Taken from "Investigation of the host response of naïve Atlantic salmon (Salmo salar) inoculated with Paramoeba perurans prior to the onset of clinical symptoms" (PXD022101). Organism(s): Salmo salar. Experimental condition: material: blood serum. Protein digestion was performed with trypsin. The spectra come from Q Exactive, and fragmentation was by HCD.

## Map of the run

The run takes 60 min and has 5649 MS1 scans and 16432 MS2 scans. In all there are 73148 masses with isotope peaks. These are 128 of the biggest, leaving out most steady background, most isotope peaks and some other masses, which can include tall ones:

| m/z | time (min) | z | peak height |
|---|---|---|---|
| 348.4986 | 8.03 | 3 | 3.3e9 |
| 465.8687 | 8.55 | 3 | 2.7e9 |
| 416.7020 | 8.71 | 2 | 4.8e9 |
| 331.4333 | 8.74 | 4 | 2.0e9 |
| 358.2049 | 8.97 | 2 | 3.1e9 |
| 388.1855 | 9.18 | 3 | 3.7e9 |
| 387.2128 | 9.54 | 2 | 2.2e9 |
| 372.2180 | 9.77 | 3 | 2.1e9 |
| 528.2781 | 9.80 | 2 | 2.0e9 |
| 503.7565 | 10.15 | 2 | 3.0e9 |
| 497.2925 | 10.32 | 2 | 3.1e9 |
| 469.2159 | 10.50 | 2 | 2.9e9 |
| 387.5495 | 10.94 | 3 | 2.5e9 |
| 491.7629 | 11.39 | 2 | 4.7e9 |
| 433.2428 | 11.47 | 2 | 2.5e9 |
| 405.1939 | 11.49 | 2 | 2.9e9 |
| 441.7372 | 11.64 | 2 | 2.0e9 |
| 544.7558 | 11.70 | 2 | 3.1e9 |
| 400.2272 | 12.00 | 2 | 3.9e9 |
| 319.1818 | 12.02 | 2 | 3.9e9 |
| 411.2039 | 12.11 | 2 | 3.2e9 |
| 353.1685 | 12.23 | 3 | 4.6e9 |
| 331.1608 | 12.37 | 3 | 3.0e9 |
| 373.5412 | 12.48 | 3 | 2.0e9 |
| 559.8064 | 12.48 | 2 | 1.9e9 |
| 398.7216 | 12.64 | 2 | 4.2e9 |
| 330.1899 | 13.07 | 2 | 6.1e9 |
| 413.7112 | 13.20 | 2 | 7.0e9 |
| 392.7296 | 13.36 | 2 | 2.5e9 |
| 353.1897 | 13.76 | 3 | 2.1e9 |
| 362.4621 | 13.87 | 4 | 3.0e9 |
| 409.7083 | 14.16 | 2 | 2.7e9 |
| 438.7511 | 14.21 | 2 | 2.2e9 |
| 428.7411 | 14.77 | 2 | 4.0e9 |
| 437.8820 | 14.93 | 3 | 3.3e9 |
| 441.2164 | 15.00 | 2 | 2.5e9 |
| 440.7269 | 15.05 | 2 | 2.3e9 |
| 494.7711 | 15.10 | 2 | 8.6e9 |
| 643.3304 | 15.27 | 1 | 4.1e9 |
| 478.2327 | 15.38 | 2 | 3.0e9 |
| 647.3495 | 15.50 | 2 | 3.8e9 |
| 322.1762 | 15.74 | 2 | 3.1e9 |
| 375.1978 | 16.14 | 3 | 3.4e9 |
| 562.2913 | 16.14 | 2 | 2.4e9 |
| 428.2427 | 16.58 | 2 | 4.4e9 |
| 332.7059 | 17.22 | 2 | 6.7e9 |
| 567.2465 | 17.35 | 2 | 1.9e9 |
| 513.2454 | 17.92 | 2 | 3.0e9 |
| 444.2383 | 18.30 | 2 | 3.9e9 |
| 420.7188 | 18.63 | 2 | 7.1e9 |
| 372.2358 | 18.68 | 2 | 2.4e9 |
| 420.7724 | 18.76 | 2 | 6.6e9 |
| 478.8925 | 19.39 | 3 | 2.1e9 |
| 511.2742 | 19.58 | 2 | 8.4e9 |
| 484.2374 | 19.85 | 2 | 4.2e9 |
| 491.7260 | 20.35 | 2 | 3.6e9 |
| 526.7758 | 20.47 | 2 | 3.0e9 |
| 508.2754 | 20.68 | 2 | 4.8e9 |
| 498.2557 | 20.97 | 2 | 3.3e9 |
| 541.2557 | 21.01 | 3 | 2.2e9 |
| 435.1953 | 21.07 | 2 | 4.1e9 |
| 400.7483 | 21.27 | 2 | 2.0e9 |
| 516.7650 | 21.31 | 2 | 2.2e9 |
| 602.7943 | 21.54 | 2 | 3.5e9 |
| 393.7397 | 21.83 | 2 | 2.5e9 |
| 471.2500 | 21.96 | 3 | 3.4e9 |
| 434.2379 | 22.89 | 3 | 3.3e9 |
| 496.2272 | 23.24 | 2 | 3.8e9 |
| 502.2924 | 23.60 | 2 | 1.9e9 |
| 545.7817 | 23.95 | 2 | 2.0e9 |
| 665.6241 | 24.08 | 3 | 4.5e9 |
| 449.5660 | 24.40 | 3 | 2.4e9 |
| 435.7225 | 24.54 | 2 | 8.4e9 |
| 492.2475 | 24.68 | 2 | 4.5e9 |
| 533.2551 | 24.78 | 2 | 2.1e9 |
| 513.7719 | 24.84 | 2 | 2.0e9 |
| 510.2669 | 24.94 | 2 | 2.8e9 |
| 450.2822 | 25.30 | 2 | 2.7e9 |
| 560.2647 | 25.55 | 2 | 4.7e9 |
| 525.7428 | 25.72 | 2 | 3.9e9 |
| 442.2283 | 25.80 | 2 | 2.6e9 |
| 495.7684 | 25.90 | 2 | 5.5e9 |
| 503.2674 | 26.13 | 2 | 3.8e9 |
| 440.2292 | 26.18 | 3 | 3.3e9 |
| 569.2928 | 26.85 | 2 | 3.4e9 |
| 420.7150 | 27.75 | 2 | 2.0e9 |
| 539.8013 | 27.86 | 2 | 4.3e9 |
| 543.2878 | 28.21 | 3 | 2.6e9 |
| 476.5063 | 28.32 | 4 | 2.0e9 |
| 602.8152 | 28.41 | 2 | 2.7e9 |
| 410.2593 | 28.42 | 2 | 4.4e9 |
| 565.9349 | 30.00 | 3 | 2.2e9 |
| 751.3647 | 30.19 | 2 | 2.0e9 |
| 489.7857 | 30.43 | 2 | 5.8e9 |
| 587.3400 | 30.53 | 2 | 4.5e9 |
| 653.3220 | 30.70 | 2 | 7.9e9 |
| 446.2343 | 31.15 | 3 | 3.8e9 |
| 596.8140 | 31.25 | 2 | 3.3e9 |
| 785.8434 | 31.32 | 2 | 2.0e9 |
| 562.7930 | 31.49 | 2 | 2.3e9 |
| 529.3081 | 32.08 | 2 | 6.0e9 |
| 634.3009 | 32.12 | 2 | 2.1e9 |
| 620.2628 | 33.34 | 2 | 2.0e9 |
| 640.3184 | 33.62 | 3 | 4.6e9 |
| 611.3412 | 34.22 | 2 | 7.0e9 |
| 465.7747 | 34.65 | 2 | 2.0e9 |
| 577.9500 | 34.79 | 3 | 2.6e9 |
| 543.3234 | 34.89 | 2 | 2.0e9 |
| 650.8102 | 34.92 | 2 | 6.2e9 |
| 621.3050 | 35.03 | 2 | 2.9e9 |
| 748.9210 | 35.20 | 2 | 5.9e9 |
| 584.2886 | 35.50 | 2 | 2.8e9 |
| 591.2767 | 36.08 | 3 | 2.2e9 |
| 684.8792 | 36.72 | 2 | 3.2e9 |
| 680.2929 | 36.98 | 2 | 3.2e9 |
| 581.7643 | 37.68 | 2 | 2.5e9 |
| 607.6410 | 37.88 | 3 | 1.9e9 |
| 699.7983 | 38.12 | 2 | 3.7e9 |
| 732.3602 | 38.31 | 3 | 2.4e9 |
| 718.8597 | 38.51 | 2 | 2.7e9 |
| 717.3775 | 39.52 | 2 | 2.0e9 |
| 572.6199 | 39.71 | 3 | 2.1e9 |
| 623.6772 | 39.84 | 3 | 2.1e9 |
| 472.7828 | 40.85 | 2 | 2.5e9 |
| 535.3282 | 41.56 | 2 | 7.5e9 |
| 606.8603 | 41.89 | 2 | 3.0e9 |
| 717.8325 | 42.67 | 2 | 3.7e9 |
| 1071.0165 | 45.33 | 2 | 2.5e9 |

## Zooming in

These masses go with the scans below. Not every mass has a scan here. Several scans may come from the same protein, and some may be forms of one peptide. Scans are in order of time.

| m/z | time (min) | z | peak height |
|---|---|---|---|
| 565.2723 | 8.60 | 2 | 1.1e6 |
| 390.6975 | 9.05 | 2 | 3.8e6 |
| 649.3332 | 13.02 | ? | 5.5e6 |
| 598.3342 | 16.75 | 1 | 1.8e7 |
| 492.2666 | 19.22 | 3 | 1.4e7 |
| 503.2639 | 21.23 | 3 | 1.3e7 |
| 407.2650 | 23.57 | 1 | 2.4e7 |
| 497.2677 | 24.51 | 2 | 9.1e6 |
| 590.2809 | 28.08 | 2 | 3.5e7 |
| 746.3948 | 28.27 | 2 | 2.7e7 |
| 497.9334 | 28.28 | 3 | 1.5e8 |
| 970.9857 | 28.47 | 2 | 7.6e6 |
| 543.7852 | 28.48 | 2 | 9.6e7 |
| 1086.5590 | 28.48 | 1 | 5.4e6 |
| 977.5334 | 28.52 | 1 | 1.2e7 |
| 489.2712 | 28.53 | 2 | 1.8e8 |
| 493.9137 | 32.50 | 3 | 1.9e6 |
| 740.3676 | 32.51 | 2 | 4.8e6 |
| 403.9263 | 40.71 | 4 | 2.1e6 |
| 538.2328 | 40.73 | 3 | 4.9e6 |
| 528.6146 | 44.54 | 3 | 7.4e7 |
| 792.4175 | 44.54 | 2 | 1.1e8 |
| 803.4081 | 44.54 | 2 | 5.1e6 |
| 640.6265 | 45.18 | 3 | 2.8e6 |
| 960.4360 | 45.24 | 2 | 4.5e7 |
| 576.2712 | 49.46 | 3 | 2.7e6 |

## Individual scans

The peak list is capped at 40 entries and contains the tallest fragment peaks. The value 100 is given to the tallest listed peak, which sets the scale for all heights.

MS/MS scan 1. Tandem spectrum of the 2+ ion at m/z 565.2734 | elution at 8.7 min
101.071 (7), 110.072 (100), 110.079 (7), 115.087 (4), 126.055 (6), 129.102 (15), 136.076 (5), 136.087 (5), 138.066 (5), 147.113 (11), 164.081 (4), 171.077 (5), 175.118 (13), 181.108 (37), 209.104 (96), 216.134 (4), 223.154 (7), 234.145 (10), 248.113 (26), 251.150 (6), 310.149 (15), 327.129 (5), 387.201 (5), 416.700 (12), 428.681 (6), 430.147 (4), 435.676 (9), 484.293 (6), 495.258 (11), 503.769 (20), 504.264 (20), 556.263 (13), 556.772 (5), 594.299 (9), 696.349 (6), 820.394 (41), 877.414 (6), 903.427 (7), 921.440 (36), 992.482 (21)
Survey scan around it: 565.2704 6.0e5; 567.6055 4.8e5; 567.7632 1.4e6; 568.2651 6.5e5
Peak labels: immonium Q 101.071, immonium H 110.072, immonium Y 136.076, y1 175.118, a2 181.108, b2 209.104, b3 310.149, p-18^2+ 556.263, y4 594.299, y6 820.394, y7-18 903.427, y7 921.440, y8 992.482
Peptide matches: {"HATPEQYQR": "99%"}
Protein: alpha-N-acetylgalactosaminide alpha-2,6-sialyltransferase (LOC106589898, A0ABM3E4X4)

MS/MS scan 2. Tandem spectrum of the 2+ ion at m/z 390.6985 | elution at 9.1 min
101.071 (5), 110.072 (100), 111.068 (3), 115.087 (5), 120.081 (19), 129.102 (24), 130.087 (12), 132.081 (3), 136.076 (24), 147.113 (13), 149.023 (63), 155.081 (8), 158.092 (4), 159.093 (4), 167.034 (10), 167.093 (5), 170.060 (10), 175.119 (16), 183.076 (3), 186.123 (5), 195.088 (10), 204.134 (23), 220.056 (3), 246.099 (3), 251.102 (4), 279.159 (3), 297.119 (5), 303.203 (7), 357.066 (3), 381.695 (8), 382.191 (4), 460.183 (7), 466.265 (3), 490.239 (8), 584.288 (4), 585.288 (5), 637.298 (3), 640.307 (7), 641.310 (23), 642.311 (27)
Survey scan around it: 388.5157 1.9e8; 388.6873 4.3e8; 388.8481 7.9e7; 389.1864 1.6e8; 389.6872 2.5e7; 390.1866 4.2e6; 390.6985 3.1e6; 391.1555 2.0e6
Peak labels: a1 101.071, y1-18 129.102, y1-17 130.087, immonium Y 136.076, y1 147.113, b2-17 183.076, y2-18 186.123, y2 204.134, b3-18 297.119, y3 303.203, p-18^2+ 381.695, p-17^2+ 382.191, b4-18 460.183, y4 466.265
Peptide matches: {"QADYVGK": "98%"}
Protein: Fibrinogen alpha chain (LOC106578169, A0A1S3N9Y0)

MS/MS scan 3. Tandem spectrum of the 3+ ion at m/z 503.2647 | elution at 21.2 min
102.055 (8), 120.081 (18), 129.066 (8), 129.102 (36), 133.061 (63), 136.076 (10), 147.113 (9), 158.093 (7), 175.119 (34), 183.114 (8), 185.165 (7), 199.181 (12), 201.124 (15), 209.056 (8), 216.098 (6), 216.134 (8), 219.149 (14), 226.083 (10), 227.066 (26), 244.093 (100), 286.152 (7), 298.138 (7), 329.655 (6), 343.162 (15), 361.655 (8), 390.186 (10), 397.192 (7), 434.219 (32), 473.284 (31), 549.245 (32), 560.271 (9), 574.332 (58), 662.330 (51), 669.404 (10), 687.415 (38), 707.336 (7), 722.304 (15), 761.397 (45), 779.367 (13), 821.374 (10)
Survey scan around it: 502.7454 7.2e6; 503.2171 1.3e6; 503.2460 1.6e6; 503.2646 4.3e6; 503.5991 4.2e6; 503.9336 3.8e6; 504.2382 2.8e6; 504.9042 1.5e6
Peak labels: immonium E 102.055, y1-17 158.093, y1 175.119, b2 216.134, b6^2+ 361.655, y4 473.284, y5 574.332, y6-18 669.404, y6 687.415, b6 722.304, b7 821.374
Peptide matches: {"SKETM(ox)EVLTGQIR": "99%"}
Protein: Sex hormone-binding globulin (shbg, A0A1S3N6W1)
Likely also present: DQVIDMQR/2 at m/z 502.74, with b2 244.093, b3 343.162, y3 434.219, y4 549.245, y5 662.330, y6 761.397

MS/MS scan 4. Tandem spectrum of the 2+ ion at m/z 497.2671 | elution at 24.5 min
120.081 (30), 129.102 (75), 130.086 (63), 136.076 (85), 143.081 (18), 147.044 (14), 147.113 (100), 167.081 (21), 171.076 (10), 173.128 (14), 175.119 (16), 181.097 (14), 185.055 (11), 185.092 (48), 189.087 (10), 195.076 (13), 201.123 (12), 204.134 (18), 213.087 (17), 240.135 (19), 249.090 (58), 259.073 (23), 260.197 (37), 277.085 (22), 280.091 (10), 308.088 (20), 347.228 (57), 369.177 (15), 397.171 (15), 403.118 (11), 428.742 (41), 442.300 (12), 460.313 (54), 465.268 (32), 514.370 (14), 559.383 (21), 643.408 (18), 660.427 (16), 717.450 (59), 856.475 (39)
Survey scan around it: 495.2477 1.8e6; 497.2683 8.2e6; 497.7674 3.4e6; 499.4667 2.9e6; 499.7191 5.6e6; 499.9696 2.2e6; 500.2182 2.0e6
Peak labels: y1-18 129.102, y1-17 130.086, y1 147.113, internal TV-28 173.128, internal TV 201.123, b2-64 213.087, a2 249.090, b2-18 259.073, y2 260.197, b2 277.085, y3 347.228, y4-18 442.300, y4 460.313, p-64^2+ 465.268, y5 559.383, y6-17 643.408, y6 660.427, y7 717.450
Peptide matches: {"M(ox)EGTVLSLK": "99%"}
Protein: Sex hormone-binding globulin (shbg, A0A1S3N6W1)

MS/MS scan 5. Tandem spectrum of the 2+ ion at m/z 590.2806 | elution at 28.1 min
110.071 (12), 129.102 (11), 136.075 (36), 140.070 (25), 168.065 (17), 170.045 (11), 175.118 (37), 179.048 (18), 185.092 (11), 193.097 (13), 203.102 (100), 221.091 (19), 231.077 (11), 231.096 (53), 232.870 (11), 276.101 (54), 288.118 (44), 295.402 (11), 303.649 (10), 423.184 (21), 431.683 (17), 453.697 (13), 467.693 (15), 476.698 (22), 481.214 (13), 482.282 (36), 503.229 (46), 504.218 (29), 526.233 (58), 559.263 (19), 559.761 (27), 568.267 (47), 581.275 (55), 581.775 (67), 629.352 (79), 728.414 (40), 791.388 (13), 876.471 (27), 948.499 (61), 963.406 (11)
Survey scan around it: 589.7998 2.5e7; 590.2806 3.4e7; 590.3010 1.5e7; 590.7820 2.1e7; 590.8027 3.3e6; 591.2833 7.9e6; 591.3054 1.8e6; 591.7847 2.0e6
Peak labels: no ion series assigned
Peptide matches: no reliable match

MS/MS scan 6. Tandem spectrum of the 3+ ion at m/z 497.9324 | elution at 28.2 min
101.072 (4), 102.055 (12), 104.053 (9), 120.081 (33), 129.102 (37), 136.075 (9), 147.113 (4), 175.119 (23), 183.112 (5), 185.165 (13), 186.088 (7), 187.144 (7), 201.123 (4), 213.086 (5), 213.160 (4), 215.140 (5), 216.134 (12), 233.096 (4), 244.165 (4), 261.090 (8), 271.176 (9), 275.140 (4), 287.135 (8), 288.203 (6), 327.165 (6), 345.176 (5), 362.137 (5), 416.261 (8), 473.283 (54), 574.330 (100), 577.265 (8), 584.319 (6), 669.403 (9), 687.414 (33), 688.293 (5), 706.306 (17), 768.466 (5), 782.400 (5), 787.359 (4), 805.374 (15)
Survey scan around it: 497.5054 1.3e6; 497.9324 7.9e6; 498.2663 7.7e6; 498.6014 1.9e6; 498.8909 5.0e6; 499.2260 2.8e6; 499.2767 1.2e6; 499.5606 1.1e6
Compared with scan 3, the neutral mass is about 16.00 Da lighter. Shared peaks include that scan's b2, y1, y4, y5 and y6. Shifted by that mass: that scan's b6 to 706.306, b7 to 805.374.
Peak labels: immonium Q 101.072, immonium E 102.055, immonium M 104.053, y1 175.119, internal VL-28 185.165, internal GQ 186.088, internal LT-28 187.144, internal VL 213.160, internal LT 215.140, b2 216.134, internal TM 233.096, internal ME 261.090, y2-17 271.176, internal TGQ 287.135, y2 288.203, b3-18 327.165, b3 345.176, internal ETM 362.137, y3 416.261, y4 473.283, y5 574.330, b5 577.265, y6-18 669.403, y6 687.414, b6-18 688.293, b6 706.306, y7-18 768.466, b7-18 787.359, b7 805.374
Peptide matches: {"SKETMEVLTGQIR": "99%"}
Protein: Sex hormone-binding globulin (shbg, A0A1S3N6W1)

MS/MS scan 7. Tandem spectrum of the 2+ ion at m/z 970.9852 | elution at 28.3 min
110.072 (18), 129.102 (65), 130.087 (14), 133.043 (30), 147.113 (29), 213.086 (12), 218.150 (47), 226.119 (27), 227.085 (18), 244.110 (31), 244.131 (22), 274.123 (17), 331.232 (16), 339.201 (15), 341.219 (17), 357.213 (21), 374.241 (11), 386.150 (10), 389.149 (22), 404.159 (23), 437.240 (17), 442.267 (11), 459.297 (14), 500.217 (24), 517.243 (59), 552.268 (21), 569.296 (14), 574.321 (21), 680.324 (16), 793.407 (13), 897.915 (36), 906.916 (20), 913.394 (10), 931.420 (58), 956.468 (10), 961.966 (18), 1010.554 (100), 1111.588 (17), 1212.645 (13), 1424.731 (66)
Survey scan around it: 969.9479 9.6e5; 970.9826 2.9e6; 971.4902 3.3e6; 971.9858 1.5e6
Peak labels: y1-18 129.102, y1-17 130.087, immonium C(cam) 133.043, y1 147.113, internal PD 213.086, y2 218.150, b2-18 226.119, b2 244.131, internal LC(cam) 274.123, y3 331.232, b3-18 339.201, b3 357.213, internal DLC(cam) 389.149, internal PPIE 437.240, y4-17 442.267, y4 459.297, b4-17 500.217, b4 517.243, internal PPIED 552.268, y5 574.321, internal PPIEDQ 680.324, b8 931.420, p-18^2+ 961.966, y9 1010.554, y10 1111.588, y11 1212.645, y13 1424.731
Peptide matches: {"KDLC(cam)PDTTPPIEDQIAK": "99%"}
Protein: Uncharacterized protein LOC106573538 (LOC106573538, A0A1S3MLN9)

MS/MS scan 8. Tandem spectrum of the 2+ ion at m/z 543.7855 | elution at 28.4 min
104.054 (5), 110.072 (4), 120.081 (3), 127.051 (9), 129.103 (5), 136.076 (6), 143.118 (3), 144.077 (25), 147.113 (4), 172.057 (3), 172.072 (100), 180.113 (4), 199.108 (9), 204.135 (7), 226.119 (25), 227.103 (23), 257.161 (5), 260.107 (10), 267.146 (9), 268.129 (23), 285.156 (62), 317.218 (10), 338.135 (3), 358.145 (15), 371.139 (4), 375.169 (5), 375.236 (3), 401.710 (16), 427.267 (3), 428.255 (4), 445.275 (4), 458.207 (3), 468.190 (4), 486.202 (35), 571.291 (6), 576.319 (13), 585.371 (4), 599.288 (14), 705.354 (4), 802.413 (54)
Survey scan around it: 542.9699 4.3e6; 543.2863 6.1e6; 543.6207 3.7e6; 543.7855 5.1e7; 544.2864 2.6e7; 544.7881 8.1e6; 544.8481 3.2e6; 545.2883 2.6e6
Peak labels: immonium M 104.054, y1-18 129.103, a2 144.077, y1 147.113, b2 172.072, internal PE-28 199.108, y2 204.135, internal PE 227.103, a3 257.161, internal MQ 260.107, b3-18 267.146, b3-17 268.129, b3 285.156, y3 317.218, internal PEM 358.145, y7^2+ 401.710, y4-18 427.267, y4-17 428.255, y4 445.275, internal PEMQ 486.202, y5 576.319, internal PEMQI 599.288, y6 705.354, y7 802.413
Peptide matches: {"NGIPEMQIGK": "99%"}
Protein: Sex hormone-binding globulin (shbg, A0A1S3N6W1)

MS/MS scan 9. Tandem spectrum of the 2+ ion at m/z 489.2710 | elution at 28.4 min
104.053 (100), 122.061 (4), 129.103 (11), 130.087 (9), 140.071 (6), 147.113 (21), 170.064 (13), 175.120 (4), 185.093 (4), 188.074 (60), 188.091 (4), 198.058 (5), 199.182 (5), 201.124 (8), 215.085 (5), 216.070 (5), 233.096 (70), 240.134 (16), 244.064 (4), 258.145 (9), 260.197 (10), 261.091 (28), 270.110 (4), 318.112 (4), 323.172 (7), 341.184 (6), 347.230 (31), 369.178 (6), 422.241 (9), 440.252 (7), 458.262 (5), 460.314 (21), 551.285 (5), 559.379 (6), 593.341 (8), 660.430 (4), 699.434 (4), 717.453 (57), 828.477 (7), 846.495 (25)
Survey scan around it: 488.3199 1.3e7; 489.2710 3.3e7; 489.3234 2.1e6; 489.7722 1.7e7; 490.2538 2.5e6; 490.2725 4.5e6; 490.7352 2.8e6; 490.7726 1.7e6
Against scan 4, this peptide measures about 15.99 Da lighter. The peaks in common include that scan's y1, y2, y3, y4, y5, y6 and y7. Shifted by that mass: scan 4's b2 to 261.091.
Peak labels: immonium M 104.053, y1-18 129.103, y1-17 130.087, y1 147.113, internal TV 201.124, a2 233.096, internal GTV-18 240.134, internal GTV 258.145, y2 260.197, b2 261.091, b3 318.112, y3 347.230, y4 460.314, y5 559.379, y6 660.430, y7 717.453, y8-18 828.477, y8 846.495
Peptide matches: {"MEGTVLSLK": "99%"}
Protein: Sex hormone-binding globulin (shbg, A0A1S3N6W1)

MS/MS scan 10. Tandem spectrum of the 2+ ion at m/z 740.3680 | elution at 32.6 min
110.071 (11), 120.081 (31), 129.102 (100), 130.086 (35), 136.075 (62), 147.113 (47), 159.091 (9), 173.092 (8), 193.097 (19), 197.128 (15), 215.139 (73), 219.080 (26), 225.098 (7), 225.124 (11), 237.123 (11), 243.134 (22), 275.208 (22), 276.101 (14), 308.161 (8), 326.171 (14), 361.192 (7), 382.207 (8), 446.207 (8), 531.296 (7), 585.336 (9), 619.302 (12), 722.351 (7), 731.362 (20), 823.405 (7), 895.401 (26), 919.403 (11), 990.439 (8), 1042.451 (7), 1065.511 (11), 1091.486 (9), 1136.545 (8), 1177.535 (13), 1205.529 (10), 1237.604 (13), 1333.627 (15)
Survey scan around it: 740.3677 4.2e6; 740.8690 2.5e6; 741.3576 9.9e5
Peak labels: immonium F 120.081, y1-18 129.102, y1-17 130.086, immonium Y 136.075, y1 147.113, internal TA 173.092, a2 215.139, b2-18 225.124, b2 243.134, y2 275.208, b3-18 326.171, y4 585.336, y10^2+ 619.302, y5 722.351, p-18^2+ 731.362, b8 895.401, b9 1042.451, y8 1065.511, y9 1136.545, a10 1177.535, b10 1205.529, y10 1237.604, b11 1333.627
Peptide matches: {"ELTATELDFYKK with a sodium ion in place of a proton (+21.982 Da) (unlocalised)": "90%"}
Protein: Uncharacterized protein LOC106573538 (LOC106573538, A0A1S3MLN9)

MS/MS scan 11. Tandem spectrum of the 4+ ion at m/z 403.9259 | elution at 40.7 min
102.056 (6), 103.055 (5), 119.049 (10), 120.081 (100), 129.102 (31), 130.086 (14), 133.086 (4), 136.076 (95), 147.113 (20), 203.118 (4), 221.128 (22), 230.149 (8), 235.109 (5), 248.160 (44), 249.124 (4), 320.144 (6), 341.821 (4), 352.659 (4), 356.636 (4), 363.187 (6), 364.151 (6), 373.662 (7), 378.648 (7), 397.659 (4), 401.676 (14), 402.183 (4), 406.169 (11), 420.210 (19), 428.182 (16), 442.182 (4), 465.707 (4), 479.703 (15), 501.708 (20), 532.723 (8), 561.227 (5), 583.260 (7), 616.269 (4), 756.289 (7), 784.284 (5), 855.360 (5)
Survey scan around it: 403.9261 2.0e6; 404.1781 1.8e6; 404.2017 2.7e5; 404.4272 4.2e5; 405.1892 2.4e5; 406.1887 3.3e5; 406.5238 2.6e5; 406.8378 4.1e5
Peak labels: immonium F 120.081, y1-18 129.102, y1-17 130.086, immonium Y 136.076, y1 147.113, a2 221.128, y2-18 230.149, y2 248.160, b2 249.124, y3 363.187, b3 364.151, y4 420.210, y11-18^2+ 616.269, a7 756.289, b7 784.284
Peptide matches: {"TFDPEGVVFYGDTK and a calcium ion in place of two protons (+37.947 Da), position not fixed by the fragments": "90%"}
Protein: Sex hormone-binding globulin (shbg, A0A1S3N6W1)

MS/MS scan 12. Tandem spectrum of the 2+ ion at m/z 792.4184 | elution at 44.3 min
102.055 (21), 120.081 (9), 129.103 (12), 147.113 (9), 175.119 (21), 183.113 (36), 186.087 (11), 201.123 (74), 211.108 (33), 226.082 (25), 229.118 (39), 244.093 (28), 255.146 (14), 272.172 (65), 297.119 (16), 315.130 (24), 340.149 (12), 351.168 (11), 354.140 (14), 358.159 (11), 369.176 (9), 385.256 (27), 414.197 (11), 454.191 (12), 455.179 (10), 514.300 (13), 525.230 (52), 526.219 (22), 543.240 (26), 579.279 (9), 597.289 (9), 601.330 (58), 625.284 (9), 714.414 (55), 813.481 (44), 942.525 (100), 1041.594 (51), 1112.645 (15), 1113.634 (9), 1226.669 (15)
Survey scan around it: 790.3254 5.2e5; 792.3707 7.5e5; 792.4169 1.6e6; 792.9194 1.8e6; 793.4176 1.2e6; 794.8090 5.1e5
Peak labels: a1 102.055, y1 175.119, internal NA 186.087, a2 201.123, b2-18 211.108, internal EN-18 226.082, b2 229.118, internal EN 244.093, y2-17 255.146, y2 272.172, internal ENA-18 297.119, internal ENA 315.130, b3-18 340.149, b3 358.159, y3 385.256, internal VENA 414.197, b4-18 454.191, b4-17 455.179, y4 514.300, b5-18 525.230, b5-17 526.219, b5 543.240, y5 601.330, b6-17 625.284, y6 714.414, y7 813.481, y8 942.525, y9 1041.594, y11 1226.669
Peptide matches: {"EVENAVEVISEIPR": "99%"}
Protein: Uncharacterized protein LOC106573538 (LOC106573538, A0A1S3MLN9)

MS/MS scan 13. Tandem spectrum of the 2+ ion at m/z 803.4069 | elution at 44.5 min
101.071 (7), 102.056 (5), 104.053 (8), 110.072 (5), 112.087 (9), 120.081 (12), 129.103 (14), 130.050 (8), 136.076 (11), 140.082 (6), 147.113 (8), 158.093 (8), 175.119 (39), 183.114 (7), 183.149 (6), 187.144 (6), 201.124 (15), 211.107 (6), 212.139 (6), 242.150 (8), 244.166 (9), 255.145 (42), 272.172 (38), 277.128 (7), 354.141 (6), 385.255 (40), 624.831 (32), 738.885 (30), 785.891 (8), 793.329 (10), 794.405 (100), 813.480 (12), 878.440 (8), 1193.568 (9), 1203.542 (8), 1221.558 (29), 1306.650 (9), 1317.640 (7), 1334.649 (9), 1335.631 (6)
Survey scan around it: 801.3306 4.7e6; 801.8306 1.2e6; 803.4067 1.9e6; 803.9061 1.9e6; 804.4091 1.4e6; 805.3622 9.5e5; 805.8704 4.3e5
Peak labels: no ion series assigned
Peptide matches: unidentified

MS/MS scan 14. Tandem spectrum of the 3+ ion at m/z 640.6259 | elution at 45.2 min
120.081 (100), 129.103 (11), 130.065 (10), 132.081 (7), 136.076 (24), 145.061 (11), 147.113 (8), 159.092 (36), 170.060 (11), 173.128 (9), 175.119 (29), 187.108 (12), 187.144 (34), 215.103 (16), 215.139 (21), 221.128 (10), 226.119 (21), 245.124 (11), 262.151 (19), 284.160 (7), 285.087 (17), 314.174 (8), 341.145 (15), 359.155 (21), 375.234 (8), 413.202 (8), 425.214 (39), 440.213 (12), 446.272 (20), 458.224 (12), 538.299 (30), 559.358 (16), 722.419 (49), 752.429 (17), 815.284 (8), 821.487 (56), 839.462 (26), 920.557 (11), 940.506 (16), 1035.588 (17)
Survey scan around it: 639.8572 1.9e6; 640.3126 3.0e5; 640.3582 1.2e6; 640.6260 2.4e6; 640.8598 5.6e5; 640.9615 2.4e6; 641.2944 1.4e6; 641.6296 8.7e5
Peak labels: immonium F 120.081, immonium Y 136.076, immonium W 159.092, y1 175.119, internal LT-28 187.144, internal LT 215.139, y2-17 245.124, y2 262.151, y3 425.214, y4 538.299, y6 752.429, b7-18 815.284, y7 839.462, y8 940.506
Peptide matches: {"WDEDGETFTSLTLYSR": "90%"}
Protein: a variant or close relative of Uncharacterized protein LOC106573538 (LOC106573538, A0A1S3MLN9)
Likely also present: GSVDVVYLALSR/2 at m/z 639.86, with b2 145.061, b4 359.155, y3 375.234, y4 446.272, b5 458.224, y5 559.358, y6 722.419, y7 821.487, y8 920.557, y9 1035.588

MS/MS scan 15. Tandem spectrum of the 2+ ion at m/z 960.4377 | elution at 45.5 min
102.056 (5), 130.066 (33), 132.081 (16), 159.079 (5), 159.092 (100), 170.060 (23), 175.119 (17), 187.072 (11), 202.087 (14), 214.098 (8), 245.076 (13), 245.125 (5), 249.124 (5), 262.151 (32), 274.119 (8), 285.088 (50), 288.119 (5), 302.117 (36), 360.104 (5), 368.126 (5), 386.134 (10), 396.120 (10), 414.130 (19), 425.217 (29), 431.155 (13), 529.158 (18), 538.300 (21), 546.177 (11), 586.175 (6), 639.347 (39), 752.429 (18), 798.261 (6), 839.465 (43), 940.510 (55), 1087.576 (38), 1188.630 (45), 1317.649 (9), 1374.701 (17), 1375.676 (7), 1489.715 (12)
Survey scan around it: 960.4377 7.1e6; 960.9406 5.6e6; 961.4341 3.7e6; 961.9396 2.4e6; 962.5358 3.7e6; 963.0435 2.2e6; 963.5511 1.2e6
Same neutral mass as scan 14, in a different charge state and at about the same time. Shared peaks include that scan's y1, y2, y3, y4, y6, y7 and y8.
Peak labels: immonium E 102.056, immonium W 159.092, y1 175.119, internal GE 187.072, internal DE 245.076, y2-17 245.125, internal TF 249.124, y2 262.151, a2 274.119, internal GET 288.119, b2 302.117, internal DED 360.104, y3 425.217, b3 431.155, y4 538.300, b4 546.177, y5 639.347, y6 752.429, y7 839.465, y8 940.510, y9 1087.576, y10 1188.630, y11 1317.649, y12 1374.701, y13 1489.715
Peptide matches: {"WDEDGETFTSLTLYSR": "99%"}
Protein: a variant or close relative of Uncharacterized protein LOC106573538 (LOC106573538, A0A1S3MLN9)

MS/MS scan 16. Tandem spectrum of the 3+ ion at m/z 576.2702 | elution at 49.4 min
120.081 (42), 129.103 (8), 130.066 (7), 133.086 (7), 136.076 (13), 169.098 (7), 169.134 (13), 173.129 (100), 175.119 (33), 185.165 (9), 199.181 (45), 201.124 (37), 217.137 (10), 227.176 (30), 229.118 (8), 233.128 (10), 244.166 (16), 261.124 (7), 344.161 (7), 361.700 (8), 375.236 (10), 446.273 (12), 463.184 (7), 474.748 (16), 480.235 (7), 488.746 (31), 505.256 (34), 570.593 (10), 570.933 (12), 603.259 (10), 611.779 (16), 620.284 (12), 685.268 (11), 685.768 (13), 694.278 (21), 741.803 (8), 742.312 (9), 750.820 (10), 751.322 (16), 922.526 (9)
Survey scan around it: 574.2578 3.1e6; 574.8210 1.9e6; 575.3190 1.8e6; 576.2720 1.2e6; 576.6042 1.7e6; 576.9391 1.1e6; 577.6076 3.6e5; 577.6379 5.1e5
Peak labels: immonium F 120.081, y1 175.119, a2 199.181, b2 227.176, y11^3+ 463.184, y4 505.256, p-17^3+ 570.593, p-17^3+ iso1 570.933, y5-17 603.259, y5 620.284, y11-18^2+ 685.268, y11-17^2+ 685.768, y11^2+ 694.278, y12-17^2+ 742.312, y12^2+ 750.820, y6 751.322
Peptide matches: {"LLLPFQPEMDGC(cam)IR and a calcium ion in place of two protons (+37.947 Da), position not fixed by the fragments": "40%"}
Protein: Sex hormone-binding globulin (shbg, A0A1S3N6W1), if the peptide is right

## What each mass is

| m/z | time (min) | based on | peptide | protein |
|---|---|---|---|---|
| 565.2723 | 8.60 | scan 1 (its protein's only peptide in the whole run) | HATPEQYQR | alpha-N-acetylgalactosaminide alpha-2,6-sialyltransferase (A0ABM3E4X4) (rests on one peptide) |
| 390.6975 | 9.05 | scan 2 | QADYVGK | Fibrinogen alpha chain (A0A1S3N9Y0) |
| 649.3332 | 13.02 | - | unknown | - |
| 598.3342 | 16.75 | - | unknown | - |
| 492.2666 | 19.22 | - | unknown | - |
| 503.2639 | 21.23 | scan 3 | SKETM(ox)EVLTGQIR | shbg |
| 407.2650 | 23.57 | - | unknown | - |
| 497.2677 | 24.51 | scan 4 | M(ox)EGTVLSLK | shbg |
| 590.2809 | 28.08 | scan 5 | unknown | - |
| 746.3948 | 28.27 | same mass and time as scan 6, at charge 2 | SKETMEVLTGQIR | shbg |
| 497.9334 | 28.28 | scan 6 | SKETMEVLTGQIR | shbg |
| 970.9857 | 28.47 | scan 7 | KDLC(cam)PDTTPPIEDQIAK | Uncharacterized protein LOC106573538 (A0A1S3MLN9) |
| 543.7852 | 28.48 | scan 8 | NGIPEMQIGK | shbg |
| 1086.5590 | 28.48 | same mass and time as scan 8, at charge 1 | NGIPEMQIGK | shbg |
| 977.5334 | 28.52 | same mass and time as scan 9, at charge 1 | MEGTVLSLK | shbg |
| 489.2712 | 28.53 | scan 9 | MEGTVLSLK | shbg |
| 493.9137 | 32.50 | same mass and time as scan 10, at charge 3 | ELTATELDFYKK and a sodium ion in place of a proton (+21.982 Da), position not fixed by the fragments | Uncharacterized protein LOC106573538 (A0A1S3MLN9) |
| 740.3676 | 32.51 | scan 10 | ELTATELDFYKK plus a sodium ion in place of a proton (+21.982 Da), site not determined | Uncharacterized protein LOC106573538 (A0A1S3MLN9) |
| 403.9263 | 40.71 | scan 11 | TFDPEGVVFYGDTK with a calcium ion in place of two protons (+37.947 Da); the site is not settled | shbg |
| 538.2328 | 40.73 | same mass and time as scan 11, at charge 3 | TFDPEGVVFYGDTK and a calcium ion in place of two protons (+37.947 Da), position not fixed by the fragments | shbg |
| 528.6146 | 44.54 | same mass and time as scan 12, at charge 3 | EVENAVEVISEIPR | Uncharacterized protein LOC106573538 (A0A1S3MLN9) |
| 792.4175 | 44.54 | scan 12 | EVENAVEVISEIPR | Uncharacterized protein LOC106573538 (A0A1S3MLN9) |
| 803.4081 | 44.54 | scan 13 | unknown | - |
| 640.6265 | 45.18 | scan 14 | WDEDGETFTSLTLYSR | a variant or close relative of Uncharacterized protein LOC106573538 (A0A1S3MLN9) |
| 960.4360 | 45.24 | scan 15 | WDEDGETFTSLTLYSR | a variant or close relative of Uncharacterized protein LOC106573538 (A0A1S3MLN9) |
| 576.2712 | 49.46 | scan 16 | LLLPFQPEMDGC(cam)IR plus a calcium ion in place of two protons (+37.947 Da), site not determined (only a guess) | shbg, if the peptide is right |

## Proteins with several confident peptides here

- Scans 3, 4, 6, 8, 9 and 11: 4 peptides of Sex hormone-binding globulin (shbg, A0A1S3N6W1). These scans cover residues 76-89, 101-110, 156-168 and 260-268 of its 397 residues. Scan 16 may belong here too.
- Scans 7, 10, 12, 14 and 15: 4 peptides of Uncharacterized protein LOC106573538 (LOC106573538, A0A1S3MLN9) or of its close relatives.